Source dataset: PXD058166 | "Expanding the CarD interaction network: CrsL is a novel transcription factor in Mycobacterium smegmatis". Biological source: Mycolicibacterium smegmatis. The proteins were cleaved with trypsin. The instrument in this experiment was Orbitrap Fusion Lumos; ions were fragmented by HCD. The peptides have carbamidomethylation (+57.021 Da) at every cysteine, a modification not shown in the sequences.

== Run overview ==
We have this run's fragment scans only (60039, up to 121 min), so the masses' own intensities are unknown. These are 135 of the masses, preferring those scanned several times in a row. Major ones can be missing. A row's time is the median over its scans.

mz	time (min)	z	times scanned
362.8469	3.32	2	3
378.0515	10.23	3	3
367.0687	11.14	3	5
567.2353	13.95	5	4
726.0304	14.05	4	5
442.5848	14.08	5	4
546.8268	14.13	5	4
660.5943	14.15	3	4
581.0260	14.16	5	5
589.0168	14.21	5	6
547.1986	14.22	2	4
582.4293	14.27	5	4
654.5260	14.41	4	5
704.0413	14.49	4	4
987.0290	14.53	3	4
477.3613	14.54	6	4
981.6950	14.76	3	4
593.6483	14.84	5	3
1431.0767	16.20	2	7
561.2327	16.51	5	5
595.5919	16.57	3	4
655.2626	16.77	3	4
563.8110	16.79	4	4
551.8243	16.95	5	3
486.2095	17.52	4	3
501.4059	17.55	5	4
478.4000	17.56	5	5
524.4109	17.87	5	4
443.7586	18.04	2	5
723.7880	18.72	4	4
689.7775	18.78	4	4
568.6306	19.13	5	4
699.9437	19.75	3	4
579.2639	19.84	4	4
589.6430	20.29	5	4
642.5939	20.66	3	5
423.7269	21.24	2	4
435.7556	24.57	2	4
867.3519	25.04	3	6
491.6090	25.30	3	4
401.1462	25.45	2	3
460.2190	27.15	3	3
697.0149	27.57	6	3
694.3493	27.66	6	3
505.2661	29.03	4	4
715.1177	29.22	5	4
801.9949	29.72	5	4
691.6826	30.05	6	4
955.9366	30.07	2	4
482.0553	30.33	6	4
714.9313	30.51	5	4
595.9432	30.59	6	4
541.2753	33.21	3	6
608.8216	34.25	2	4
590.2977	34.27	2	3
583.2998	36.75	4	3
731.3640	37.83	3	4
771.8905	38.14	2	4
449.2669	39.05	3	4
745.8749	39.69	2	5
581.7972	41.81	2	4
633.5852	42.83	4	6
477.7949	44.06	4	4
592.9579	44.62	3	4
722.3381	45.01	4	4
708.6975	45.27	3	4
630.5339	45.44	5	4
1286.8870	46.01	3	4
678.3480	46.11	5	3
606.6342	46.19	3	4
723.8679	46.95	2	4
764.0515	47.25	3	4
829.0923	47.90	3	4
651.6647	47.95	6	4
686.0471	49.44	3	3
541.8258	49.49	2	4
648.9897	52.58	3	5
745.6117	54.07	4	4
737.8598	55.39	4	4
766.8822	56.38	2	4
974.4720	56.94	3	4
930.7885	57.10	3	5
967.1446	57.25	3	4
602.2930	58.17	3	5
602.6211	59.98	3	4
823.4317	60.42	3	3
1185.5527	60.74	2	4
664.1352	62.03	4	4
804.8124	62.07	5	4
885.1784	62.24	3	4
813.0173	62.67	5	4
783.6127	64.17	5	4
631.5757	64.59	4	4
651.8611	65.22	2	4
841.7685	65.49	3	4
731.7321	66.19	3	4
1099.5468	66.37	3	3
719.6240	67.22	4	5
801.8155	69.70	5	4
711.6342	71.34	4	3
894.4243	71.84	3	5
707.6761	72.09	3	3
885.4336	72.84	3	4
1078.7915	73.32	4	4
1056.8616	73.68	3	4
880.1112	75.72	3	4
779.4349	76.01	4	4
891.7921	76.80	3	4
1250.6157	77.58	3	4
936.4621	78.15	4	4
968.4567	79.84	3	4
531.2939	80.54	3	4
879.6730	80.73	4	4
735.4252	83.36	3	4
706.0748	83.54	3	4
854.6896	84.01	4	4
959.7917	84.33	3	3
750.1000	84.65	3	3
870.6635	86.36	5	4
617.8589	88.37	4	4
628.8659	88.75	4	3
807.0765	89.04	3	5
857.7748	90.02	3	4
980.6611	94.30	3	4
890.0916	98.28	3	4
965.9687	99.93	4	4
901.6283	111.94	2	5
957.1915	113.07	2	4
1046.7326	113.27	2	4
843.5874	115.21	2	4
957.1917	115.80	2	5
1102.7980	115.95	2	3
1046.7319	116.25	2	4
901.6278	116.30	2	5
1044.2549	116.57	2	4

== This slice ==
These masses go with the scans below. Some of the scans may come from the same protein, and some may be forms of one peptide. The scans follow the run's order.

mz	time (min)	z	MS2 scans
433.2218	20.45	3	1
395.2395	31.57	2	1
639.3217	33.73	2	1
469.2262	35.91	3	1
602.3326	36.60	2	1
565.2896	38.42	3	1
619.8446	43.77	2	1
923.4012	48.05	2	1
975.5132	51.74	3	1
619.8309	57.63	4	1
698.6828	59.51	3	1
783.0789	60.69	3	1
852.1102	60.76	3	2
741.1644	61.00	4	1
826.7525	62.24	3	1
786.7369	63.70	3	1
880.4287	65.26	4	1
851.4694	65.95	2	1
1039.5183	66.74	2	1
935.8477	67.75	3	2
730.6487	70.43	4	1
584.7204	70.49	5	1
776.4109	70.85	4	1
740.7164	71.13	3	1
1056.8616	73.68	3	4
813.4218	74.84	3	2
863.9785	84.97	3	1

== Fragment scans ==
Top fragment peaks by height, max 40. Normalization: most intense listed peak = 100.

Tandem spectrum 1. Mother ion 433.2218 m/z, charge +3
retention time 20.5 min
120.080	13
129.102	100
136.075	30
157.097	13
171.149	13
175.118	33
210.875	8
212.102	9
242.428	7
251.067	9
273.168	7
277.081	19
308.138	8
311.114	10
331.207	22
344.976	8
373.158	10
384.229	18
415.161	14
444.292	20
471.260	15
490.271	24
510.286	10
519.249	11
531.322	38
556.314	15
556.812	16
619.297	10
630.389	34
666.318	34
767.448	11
Peptide matches:
#1 DGEQTHVSLGVR [99%]
From: Zinc protease PepR (MSMEI_2594, I7G0G1)
Interpreted peaks: 175.118 [y1], 331.207 [y3], 384.229 [y7²⁺], 444.292 [y4], 490.271 [y9-NH3²⁺], 531.322 [y5], 630.389 [y6], 767.448 [y7]

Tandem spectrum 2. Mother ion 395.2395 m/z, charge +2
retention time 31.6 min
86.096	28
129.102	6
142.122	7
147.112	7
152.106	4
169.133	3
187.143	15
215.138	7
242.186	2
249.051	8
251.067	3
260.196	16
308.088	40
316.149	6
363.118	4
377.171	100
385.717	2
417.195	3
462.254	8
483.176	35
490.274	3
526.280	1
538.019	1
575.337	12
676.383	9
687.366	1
Peptide matches:
#1 LTISDLK [99%]
From: Methoxy mycolic acid synthase 1 (MSMEG_0913, A0QQX8)
Interpreted peaks: 86.096 [immonium L/I], 129.102 [y1-H2O], 147.112 [y1], 187.143 [a2], 215.138 [b2], 242.186 [y2-H2O], 260.196 [y2], 316.149 [int ISD], 417.195 [int TISD], 462.254 [y4], 575.337 [y5], 676.383 [y6]

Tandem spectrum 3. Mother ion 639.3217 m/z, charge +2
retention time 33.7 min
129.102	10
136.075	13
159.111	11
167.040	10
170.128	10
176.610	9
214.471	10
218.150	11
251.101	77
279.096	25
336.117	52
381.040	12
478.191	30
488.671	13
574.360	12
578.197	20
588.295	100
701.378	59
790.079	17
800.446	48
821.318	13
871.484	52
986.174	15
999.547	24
Peptide matches:
#1 DYGAAVLGPDTAK [99%]
From: Zinc protease PepR (MSMEI_2594, I7G0G1)
Interpreted peaks: 129.102 [y1-H2O], 136.075 [immonium Y], 218.150 [y2], 251.101 [a2], 279.096 [b2], 336.117 [b3], 478.191 [b5], 588.295 [y6], 701.378 [y7], 800.446 [y8], 871.484 [y9], 999.547 [y11]

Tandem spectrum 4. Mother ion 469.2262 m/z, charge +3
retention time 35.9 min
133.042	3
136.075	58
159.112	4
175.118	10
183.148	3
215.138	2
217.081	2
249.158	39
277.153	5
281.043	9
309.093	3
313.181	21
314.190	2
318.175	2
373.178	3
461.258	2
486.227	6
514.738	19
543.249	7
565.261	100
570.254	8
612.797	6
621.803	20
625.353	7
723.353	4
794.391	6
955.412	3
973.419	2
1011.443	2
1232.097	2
Peptide matches:
#1 YLTGCADFFRR [99%]
From: Methoxy mycolic acid synthase 1 (MSMEG_0913, A0QQX8)
Interpreted peaks: 133.042 [immonium C(cam)], 136.075 [immonium Y], 175.118 [y1], 215.138 [int LT], 249.158 [a2], 277.153 [b2], 313.181 [y4²⁺], 314.190 [y2-NH3], 461.258 [y3-NH3], 486.227 [y7²⁺], 514.738 [y8²⁺], 565.261 [y9²⁺], 612.797 [y10-H2O²⁺], 621.803 [y10²⁺], 625.353 [y4], 723.353 [y5-NH3], 794.391 [y6-NH3], 1011.443 [y8-NH3]

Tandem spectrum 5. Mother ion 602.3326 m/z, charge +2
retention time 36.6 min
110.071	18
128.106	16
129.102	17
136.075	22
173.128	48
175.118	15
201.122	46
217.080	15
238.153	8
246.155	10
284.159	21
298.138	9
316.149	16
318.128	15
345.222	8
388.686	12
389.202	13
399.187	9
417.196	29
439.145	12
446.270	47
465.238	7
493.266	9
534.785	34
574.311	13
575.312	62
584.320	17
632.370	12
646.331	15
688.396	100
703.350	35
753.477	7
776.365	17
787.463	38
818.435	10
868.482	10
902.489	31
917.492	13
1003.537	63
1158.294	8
Peptide matches:
#1 VTTDVLETVAR [99%]
From: Zinc protease PepR (MSMEI_2594, I7G0G1)
Interpreted peaks: 173.128 [a2], 175.118 [y1], 201.122 [b2], 217.080 [int TD], 246.155 [y2], 284.159 [b3-H2O], 298.138 [int TDV-H2O], 316.149 [int TDV], 318.128 [int TTD], 345.222 [y3], 389.202 [a4], 399.187 [b4-H2O], 417.196 [b4], 446.270 [y4], 493.266 [y9-H2O²⁺], 575.312 [y5], 688.396 [y6], 787.463 [y7], 902.489 [y8], 1003.537 [y9]

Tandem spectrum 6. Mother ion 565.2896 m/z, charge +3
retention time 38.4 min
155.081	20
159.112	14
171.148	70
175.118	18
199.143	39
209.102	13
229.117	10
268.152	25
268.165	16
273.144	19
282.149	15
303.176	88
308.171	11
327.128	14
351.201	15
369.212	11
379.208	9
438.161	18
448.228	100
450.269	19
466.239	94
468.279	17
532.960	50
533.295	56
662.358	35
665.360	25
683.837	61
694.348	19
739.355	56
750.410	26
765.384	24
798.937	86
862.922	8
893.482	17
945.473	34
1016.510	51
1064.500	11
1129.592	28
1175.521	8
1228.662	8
Peptide matches:
#1 VVEPNDFKAYIDQR [99%]
From: cytochrome-c oxidase (ctaC, I7GD63)
Interpreted peaks: 171.148 [a2], 175.118 [y1], 199.143 [b2], 303.176 [y2], 327.128 [int PND], 683.837 [y11²⁺], 694.348 [y5], 739.355 [y12-H2O²⁺], 765.384 [y6], 893.482 [y7]

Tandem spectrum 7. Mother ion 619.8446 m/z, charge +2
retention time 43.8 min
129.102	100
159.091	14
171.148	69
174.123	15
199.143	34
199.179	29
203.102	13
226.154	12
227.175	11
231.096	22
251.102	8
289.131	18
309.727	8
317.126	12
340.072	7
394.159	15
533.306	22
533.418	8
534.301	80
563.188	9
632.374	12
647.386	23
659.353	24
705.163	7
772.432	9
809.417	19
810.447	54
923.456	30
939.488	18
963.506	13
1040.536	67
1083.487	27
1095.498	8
Peptide matches:
#1 VVTEYLPYVR [99%]
From: Zinc protease PepR (MSMEI_2594, I7G0G1)
Interpreted peaks: 171.148 [a2], 199.143 [b2], 203.102 [int TE-CO], 231.096 [int TE], 394.159 [int TEY], 534.301 [y4], 647.386 [y5], 810.447 [y6], 939.488 [y7], 1040.536 [y8]

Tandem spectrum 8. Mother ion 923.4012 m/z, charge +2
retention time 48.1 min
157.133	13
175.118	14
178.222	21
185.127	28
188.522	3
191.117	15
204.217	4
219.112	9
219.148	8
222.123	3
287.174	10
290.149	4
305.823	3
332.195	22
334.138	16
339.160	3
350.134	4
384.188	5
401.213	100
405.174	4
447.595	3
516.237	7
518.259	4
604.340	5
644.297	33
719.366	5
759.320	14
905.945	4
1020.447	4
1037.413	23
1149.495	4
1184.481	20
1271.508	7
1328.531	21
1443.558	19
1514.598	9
Peptide matches:
#1 IAFADGSFDYDGADPER [99%]
From: cytochrome-c oxidase (ctaC, I7GD63)
Interpreted peaks: 157.133 [a2], 175.118 [y1], 185.127 [b2], 191.117 [int AF-CO], 219.112 [int AF], 290.149 [int AFA], 332.195 [b3], 334.138 [int FAD], 350.134 [int SFD], 384.188 [y3-NH3], 401.213 [y3], 405.174 [int AFAD], 516.237 [y4], 518.259 [b5], 644.297 [y6], 759.320 [y7], 1037.413 [y9], 1184.481 [y10], 1271.508 [y11], 1328.531 [y12], 1443.558 [y13], 1514.598 [y14]

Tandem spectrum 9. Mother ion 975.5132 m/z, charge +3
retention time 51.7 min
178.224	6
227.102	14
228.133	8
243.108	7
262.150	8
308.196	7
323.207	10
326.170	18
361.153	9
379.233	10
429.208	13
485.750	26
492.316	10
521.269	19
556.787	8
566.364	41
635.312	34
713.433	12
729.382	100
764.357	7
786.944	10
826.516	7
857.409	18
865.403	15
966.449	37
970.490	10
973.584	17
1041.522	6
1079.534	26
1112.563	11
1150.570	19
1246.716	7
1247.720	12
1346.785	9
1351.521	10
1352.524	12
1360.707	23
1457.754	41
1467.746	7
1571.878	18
Peptide matches:
#1 NAGKTNAEALAAINQPPLAITTEPFESR [99%]
From: cytochrome-c oxidase (ctaC, I7GD63)
Interpreted peaks: 227.102 [int EP], 228.133 [int IN], 243.108 [b3], 262.150 [y2], 308.196 [int PPL], 379.233 [int PPLA], 429.208 [b9²⁺], 485.750 [b10²⁺], 492.316 [int PPLAI], 521.269 [b11²⁺], 556.787 [b12²⁺], 635.312 [y5], 729.382 [y13²⁺], 764.357 [y6], 857.409 [b9], 865.403 [y7], 966.449 [y8], 970.490 [b10], 1041.522 [b11], 1079.534 [y9], 1112.563 [b12], 1150.570 [y10], 1360.707 [y12], 1457.754 [y13], 1467.746 [b15]
Probably mixed in: DCGCKPCICTVPEVSSVFIFPPKPK, charge 3, m/z 974.81; its peaks: 566.364 [y5], 713.433 [y6], 826.516 [y7], 973.584 [y8], 1246.716 [y11], 1351.521 [b11], 1571.878 [y14]

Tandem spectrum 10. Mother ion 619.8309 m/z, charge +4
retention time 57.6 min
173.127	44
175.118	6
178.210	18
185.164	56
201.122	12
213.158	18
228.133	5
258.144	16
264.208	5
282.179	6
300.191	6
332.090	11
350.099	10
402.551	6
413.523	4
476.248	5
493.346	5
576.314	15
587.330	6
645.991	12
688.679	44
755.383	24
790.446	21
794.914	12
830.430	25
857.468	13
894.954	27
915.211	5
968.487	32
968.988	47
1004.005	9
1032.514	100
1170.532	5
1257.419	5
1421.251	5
Peptide matches:
#1 IVSIGAFEAFKAERYPVFFER [90%]
From: Methoxy mycolic acid synthase 1 (MSMEG_0913, A0QQX8)
Interpreted peaks: 173.127 [int SI-CO], 175.118 [y1], 185.164 [a2], 201.122 [int SI], 213.158 [b2], 258.144 [int SIG], 282.179 [b3-H2O], 300.191 [b3], 476.248 [int EAFK], 645.991 [y15³⁺], 688.679 [y17³⁺], 755.383 [y19³⁺], 794.914 [y12²⁺], 830.430 [y13²⁺], 894.954 [y14²⁺], 968.487 [y15²⁺], 968.988 [y15²⁺ M+1], 1004.005 [y16²⁺], 1032.514 [y17²⁺]

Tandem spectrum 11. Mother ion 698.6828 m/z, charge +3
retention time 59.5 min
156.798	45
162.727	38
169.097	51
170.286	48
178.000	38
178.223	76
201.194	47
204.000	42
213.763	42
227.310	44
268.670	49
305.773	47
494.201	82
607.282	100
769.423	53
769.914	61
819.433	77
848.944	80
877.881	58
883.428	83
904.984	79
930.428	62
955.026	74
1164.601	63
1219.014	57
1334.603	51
Peptide matches:
#1 VEFQSGGPGAPALYLLDGM(+15.99)R [60%]
From: Esterase (MSMEI_6230, I7GFQ8), if the peptide is right
Interpreted peaks: 494.201 [y4], 607.282 [y5], 819.433 [y7-CH4SO], 883.428 [y7], 930.428 [b10], 1164.601 [y10]

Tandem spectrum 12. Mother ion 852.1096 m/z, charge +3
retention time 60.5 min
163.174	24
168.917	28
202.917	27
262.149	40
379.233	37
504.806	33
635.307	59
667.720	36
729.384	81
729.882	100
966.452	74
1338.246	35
Relative to scan 9, this peptide measures about 370.21 Da lighter. The peaks in common include scan 9's y2, y5, y8 and y13²⁺.
Peptide matches:
#1 TNAEALAAINQPPLAITTEPFESR [60%]
From: cytochrome-c oxidase (ctaC, I7GD63), if the peptide is right
Interpreted peaks: 262.149 [y2], 379.233 [int PPLA], 635.307 [y5], 729.384 [y13²⁺], 729.882 [y13²⁺ M+1], 966.452 [y8]

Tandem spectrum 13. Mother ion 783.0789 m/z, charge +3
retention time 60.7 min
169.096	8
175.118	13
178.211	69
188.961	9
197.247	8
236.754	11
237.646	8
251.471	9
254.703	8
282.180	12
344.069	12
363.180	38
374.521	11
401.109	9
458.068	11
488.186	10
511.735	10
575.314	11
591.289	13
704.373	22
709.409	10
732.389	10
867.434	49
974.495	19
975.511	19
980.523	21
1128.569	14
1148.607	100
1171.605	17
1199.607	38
Peptide matches:
#1 IRVEFQSGGPGAPALYLLDGMR [90%]
From: Esterase (MSMEI_6230, I7GFQ8)
Interpreted peaks: 169.096 [int AP], 175.118 [y1], 282.180 [int PAL], 363.180 [y3], 591.289 [y5], 704.373 [y6], 732.389 [b15-NH3²⁺], 867.434 [y7], 974.495 [b9], 980.523 [y8], 1128.569 [b11], 1148.607 [y10], 1199.607 [b12]

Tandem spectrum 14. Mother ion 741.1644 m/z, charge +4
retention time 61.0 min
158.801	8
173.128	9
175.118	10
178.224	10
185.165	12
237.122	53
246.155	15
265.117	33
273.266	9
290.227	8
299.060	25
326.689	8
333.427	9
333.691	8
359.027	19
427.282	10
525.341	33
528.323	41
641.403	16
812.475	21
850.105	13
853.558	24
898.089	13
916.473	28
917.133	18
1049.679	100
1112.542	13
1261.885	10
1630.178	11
Peptide matches:
#1 TYLNFDKIETLGTSSEIPVLVLPAGKR [90%]
From: cytochrome-c oxidase (ctaC, I7GD63)
Interpreted peaks: 175.118 [y1], 237.122 [a2], 265.117 [b2], 427.282 [y8²⁺], 525.341 [y10²⁺], 528.323 [y5], 641.403 [y6], 812.475 [y16²⁺], 853.558 [y8], 1049.679 [y10]

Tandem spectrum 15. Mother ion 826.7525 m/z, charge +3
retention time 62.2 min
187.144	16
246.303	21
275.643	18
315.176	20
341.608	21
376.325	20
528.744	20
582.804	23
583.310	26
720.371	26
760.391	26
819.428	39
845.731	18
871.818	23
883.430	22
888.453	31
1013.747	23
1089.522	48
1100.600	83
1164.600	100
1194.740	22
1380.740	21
Peptide matches:
#1 DIRVEFQSGGPGAPALYLLDGM(+15.99)R [90%]
From: Esterase (MSMEI_6230, I7GFQ8)
Interpreted peaks: 315.176 [y3-CH4SO], 582.804 [y10²⁺], 583.310 [y10²⁺ M+1], 720.371 [y6], 760.391 [b6], 819.428 [y7-CH4SO], 883.430 [y7], 888.453 [b7], 1089.522 [b10], 1100.600 [y10-CH4SO], 1164.600 [y10]

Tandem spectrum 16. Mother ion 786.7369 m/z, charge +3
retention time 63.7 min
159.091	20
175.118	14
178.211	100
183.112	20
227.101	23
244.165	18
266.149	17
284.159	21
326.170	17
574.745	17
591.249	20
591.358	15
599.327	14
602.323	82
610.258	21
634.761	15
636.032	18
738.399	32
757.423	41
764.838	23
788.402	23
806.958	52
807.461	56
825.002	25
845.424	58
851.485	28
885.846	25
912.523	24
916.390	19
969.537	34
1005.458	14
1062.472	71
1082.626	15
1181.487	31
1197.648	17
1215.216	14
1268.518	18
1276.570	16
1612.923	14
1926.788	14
Peptide matches:
#1 LDLKPGMTLLDVGCGWGGALER [90%]
From: Methoxy mycolic acid synthase 1 (MSMEG_0913, A0QQX8)
Interpreted peaks: 159.091 [immonium W], 175.118 [y1], 599.327 [b11²⁺], 602.323 [y6], 788.402 [y7], 845.424 [y8], 969.537 [b9], 1005.458 [y9], 1062.472 [y10], 1082.626 [b10], 1197.648 [b11], 1276.570 [y12]

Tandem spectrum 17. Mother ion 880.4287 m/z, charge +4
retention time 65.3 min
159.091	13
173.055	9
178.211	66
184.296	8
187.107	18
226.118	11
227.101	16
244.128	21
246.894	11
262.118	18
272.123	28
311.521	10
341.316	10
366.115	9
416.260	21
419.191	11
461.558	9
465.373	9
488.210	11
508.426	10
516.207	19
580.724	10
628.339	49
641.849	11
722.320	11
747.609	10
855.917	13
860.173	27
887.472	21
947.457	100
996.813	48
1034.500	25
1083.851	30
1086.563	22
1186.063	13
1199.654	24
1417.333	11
Peptide matches:
#1 NGVFNFPQSGTHNWAYWGQQLQAMKPDLQR [90%]
From: Esterase (MSMEI_6230, I7GFQ8)
Interpreted peaks: 159.091 [immonium W], 226.118 [int PQ], 262.118 [int FN], 416.260 [y3], 628.339 [y5], 887.472 [y7], 947.457 [y24³⁺], 1034.500 [y26³⁺], 1086.563 [y9], 1199.654 [y10]

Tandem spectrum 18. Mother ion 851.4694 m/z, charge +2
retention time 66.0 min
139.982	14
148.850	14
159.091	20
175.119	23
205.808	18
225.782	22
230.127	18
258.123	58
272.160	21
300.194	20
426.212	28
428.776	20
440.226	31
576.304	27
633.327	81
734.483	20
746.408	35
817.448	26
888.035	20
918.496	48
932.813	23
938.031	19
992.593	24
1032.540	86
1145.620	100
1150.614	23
Peptide matches:
#1 WALSVLNTALGGGLSSR [99%]
From: Zinc protease PepR (MSMEI_2594, I7G0G1)
Interpreted peaks: 159.091 [immonium W], 175.119 [y1], 230.127 [a2], 258.123 [b2], 272.160 [int ALS], 440.226 [b4-H2O], 576.304 [y6], 633.327 [y7], 746.408 [y8], 817.448 [y9], 918.496 [y10], 1032.540 [y11], 1145.620 [y12]

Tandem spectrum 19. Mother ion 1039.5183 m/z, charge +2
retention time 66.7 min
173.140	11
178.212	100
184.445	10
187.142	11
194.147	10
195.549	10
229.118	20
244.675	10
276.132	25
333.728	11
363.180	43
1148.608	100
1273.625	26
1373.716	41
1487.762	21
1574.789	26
Peptide matches:
#1 VEFQSGGPGAPALYLLDGMR [90%]
From: Esterase (MSMEI_6230, I7GFQ8)
Interpreted peaks: 229.118 [b2], 276.132 [int FQ], 363.180 [y3], 1148.608 [y10], 1373.716 [y13], 1574.789 [y16]

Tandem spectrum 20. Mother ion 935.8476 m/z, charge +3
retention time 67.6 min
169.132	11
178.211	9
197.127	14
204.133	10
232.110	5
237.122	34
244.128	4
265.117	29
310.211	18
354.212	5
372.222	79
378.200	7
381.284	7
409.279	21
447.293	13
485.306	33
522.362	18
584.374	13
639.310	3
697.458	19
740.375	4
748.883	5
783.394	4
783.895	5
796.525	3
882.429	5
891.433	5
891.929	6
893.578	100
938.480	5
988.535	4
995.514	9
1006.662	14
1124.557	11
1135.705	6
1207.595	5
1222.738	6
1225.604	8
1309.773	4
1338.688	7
Against scan 14, this peptide measures about 156.11 Da lighter. The peaks in common include scan 14's b2. Moved by the same mass, divided by the ion's charge: that scan's y5 to 372.222 (y4 here), y6 to 485.306 (y5 here), y8 to 697.458 (y7 here), y10 to 893.578 (y9 here), y10²⁺ to 447.293 (y9²⁺ here).
Peptide matches:
#1 TYLNFDKIETLGTSSEIPVLVLPAGK [99%]
From: cytochrome-c oxidase (ctaC, I7GD63)
Interpreted peaks: 169.132 [int PV-CO], 197.127 [int PV], 204.133 [y2], 237.122 [a2], 244.128 [int DK], 265.117 [b2], 310.211 [int IPV], 354.212 [y4-H2O], 372.222 [y4], 378.200 [b3], 409.279 [int PVLV], 447.293 [y9²⁺], 485.306 [y5], 522.362 [int PVLVL], 584.374 [y6], 639.310 [b5], 697.458 [y7], 740.375 [b13-NH3²⁺], 748.883 [b13²⁺], 783.394 [b14-H2O²⁺], 783.895 [b14-H2O²⁺ M+1], 796.525 [y8], 882.429 [b7], 891.433 [b16-H2O²⁺], 891.929 [b16-NH3²⁺], 893.578 [y9], 995.514 [b8], 1006.662 [y10], 1124.557 [b9], 1135.705 [y11], 1207.595 [b10-H2O], 1222.738 [y12], 1225.604 [b10], 1309.773 [y13], 1338.688 [b11]

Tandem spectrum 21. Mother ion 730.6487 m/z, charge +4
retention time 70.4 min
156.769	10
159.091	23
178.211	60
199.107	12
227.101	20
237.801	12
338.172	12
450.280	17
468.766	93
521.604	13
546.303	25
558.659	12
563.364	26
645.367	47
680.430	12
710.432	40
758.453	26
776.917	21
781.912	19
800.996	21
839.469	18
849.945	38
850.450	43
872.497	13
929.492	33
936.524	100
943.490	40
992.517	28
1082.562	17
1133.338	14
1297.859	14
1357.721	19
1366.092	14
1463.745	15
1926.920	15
Peptide matches:
#1 RIEFVLNSADVIHGFWVPEFLFKR [90%]
From: cytochrome-c oxidase (ctaC, I7GD63)
Interpreted peaks: 159.091 [immonium W], 199.107 [int PE-CO], 227.101 [int PE], 450.280 [y3], 468.766 [y7²⁺], 521.604 [y12³⁺], 546.303 [b4], 563.364 [y4], 645.367 [b5], 710.432 [y5], 758.453 [b6], 781.912 [y12²⁺], 839.469 [y6], 849.945 [b15²⁺], 850.450 [b15²⁺ M+1], 872.497 [b7], 936.524 [y7], 992.517 [b17²⁺], 1357.721 [b12]

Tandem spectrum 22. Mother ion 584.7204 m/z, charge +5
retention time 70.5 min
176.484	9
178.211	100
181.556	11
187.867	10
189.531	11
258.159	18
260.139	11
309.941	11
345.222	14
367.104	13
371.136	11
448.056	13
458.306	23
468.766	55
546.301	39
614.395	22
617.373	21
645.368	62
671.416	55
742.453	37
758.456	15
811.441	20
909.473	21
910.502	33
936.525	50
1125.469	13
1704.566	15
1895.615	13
Same neutral mass as scan 21, in a different charge state and at about the same time. Shared peaks include scan 21's b4, b5, b6, y7 and y7²⁺.
Peptide matches:
#1 RIEFVLNSADVIHGFWVPEFLFKR [60%]
From: cytochrome-c oxidase (ctaC, I7GD63), if the peptide is right
Interpreted peaks: 468.766 [y7²⁺], 546.301 [b4], 617.373 [a5], 645.368 [b5], 758.456 [b6], 936.525 [y7]
Probably mixed in: WVGLAGVAGVVAGGVLVAR, charge 3, m/z 584.35; its peaks: 345.222 [y3], 458.306 [y4], 614.395 [y6], 671.416 [y7], 742.453 [y8], 811.441 [b9]

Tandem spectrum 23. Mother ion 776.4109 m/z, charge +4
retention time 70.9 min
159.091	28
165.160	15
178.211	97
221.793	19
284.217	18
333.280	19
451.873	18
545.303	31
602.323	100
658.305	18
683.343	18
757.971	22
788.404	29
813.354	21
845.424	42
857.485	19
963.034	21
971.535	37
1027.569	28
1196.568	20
Compared with scan 16, this peptide measures about 744.43 Da heavier. The peaks in common include that scan's y6, y7 and y8. Shifted by that mass, divided by the ion's charge: that scan's b11²⁺ to 971.535 (b18²⁺ here).
Peptide matches:
#1 FDLALGKLDLKPGMTLLDVGCGWGGALER [60%]
From: Methoxy mycolic acid synthase 1 (MSMEG_0913, A0QQX8), if the peptide is right
Interpreted peaks: 159.091 [immonium W], 545.303 [y5], 602.323 [y6], 788.404 [y7], 845.424 [y8], 857.485 [b16²⁺], 963.034 [b18-NH3²⁺], 971.535 [b18²⁺]

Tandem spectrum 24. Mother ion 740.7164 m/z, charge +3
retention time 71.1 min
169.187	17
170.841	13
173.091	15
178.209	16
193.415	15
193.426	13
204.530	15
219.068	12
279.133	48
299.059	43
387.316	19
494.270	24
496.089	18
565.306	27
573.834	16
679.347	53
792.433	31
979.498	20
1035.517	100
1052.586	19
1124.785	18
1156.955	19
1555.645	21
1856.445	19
Peptide matches:
#1 TAVDIAQTVDAVGGELNAFTAR at M+1 [90%]
From: Zinc protease PepR (MSMEI_2594, I7G0G1)
Interpreted peaks: 173.091 [b2], 494.270 [y4], 565.306 [y5], 679.347 [y6], 792.433 [y7], 1035.517 [y10]

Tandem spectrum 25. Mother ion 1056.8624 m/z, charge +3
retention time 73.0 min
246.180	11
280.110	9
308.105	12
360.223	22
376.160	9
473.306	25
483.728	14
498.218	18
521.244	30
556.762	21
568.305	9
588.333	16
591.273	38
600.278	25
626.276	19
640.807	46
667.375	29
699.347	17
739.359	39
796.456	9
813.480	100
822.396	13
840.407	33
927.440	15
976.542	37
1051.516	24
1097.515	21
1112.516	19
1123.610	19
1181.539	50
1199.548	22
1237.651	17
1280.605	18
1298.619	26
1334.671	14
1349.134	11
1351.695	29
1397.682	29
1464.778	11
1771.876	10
Peptide matches: not identified

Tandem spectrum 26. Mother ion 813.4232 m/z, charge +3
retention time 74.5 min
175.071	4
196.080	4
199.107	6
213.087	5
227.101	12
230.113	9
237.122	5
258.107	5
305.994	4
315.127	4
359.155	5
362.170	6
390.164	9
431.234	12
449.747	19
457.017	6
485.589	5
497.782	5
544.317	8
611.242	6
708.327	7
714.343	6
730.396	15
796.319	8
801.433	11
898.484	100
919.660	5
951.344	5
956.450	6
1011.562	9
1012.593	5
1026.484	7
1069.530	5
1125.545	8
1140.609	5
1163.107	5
Peptide matches:
#1 TYKWETFLTQELPAWLAANR [99%]
From: Esterase (MSMEI_6230, I7GFQ8)
Interpreted peaks: 230.113 [int TQ], 237.122 [a2], 258.107 [int QE], 359.155 [int TQE], 431.234 [y4], 449.747 [y8²⁺], 544.317 [y5], 708.327 [b5], 714.343 [b11²⁺], 730.396 [y6], 801.433 [y7], 898.484 [y8], 956.450 [b7], 1011.562 [y9], 1069.530 [b8], 1140.609 [y10]

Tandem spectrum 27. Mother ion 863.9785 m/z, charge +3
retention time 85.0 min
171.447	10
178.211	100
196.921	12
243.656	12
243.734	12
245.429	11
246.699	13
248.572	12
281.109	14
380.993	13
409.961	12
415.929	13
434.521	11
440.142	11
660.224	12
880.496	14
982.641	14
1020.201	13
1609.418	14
Peptide matches: no peptide assigned

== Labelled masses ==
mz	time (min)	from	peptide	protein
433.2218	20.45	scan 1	DGEQTHVSLGVR	Zinc protease PepR (I7G0G1)
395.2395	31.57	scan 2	LTISDLK	Methoxy mycolic acid synthase 1 (A0QQX8)
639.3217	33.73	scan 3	DYGAAVLGPDTAK	Zinc protease PepR (I7G0G1)
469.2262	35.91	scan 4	YLTGCADFFRR	Methoxy mycolic acid synthase 1 (A0QQX8)
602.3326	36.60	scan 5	VTTDVLETVAR	Zinc protease PepR (I7G0G1)
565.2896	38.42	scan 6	VVEPNDFKAYIDQR	ctaC
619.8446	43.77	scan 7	VVTEYLPYVR	Zinc protease PepR (I7G0G1)
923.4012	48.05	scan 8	IAFADGSFDYDGADPER	ctaC
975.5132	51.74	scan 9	NAGKTNAEALAAINQPPLAITTEPFESR	ctaC
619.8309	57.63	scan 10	IVSIGAFEAFKAERYPVFFER	Methoxy mycolic acid synthase 1 (A0QQX8)
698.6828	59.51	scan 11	VEFQSGGPGAPALYLLDGM(+15.99)R (uncertain)	Esterase (I7GFQ8), if the peptide is right
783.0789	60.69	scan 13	IRVEFQSGGPGAPALYLLDGMR	Esterase (I7GFQ8)
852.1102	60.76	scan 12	TNAEALAAINQPPLAITTEPFESR (uncertain)	ctaC, if the peptide is right
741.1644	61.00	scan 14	TYLNFDKIETLGTSSEIPVLVLPAGKR	ctaC
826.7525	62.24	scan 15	DIRVEFQSGGPGAPALYLLDGM(+15.99)R	Esterase (I7GFQ8)
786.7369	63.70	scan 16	LDLKPGMTLLDVGCGWGGALER	Methoxy mycolic acid synthase 1 (A0QQX8)
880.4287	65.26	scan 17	NGVFNFPQSGTHNWAYWGQQLQAMKPDLQR	Esterase (I7GFQ8)
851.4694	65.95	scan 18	WALSVLNTALGGGLSSR	Zinc protease PepR (I7G0G1)
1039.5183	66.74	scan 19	VEFQSGGPGAPALYLLDGMR	Esterase (I7GFQ8)
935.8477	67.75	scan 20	TYLNFDKIETLGTSSEIPVLVLPAGK	ctaC
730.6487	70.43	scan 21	RIEFVLNSADVIHGFWVPEFLFKR	ctaC
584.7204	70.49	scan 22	RIEFVLNSADVIHGFWVPEFLFKR (uncertain)	ctaC, if the peptide is right
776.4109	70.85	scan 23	FDLALGKLDLKPGMTLLDVGCGWGGALER (uncertain)	Methoxy mycolic acid synthase 1 (A0QQX8), if the peptide is right
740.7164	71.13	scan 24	TAVDIAQTVDAVGGELNAFTAR at M+1	Zinc protease PepR (I7G0G1)
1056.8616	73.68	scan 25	unknown	-
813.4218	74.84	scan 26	TYKWETFLTQELPAWLAANR	Esterase (I7GFQ8)
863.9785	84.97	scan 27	unknown	-

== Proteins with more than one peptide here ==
- Scans 1, 3, 5, 7, 18 and 24: 6 peptides of Zinc protease PepR (MSMEI_2594, I7G0G1). These scans cover residues 50-59, 97-118, 274-285, 295-311, 356-366 and 438-450 of its 462 residues.
- Scans 2, 4, 10 and 16: 4 peptides of Methoxy mycolic acid synthase 1 (MSMEG_0913, A0QQX8). These scans cover residues 63-84, 136-156, 187-193 and 268-278 of its 290 residues. Scan 23 may belong here too.
- Scans 6, 8, 9, 14, 20 and 21: 6 peptides of cytochrome-c oxidase (ctaC, I7GD63). These scans cover residues 147-163, 194-243 and 290-331 of its 341 residues. Scans 12 and 22 may belong here too.
- Scans 13, 15, 17, 19 and 26: 5 peptides of Esterase (MSMEI_6230, I7GFQ8). These scans cover residues 64-86, 139-158 and 298-327 of its 335 residues. Scan 11 may belong here too.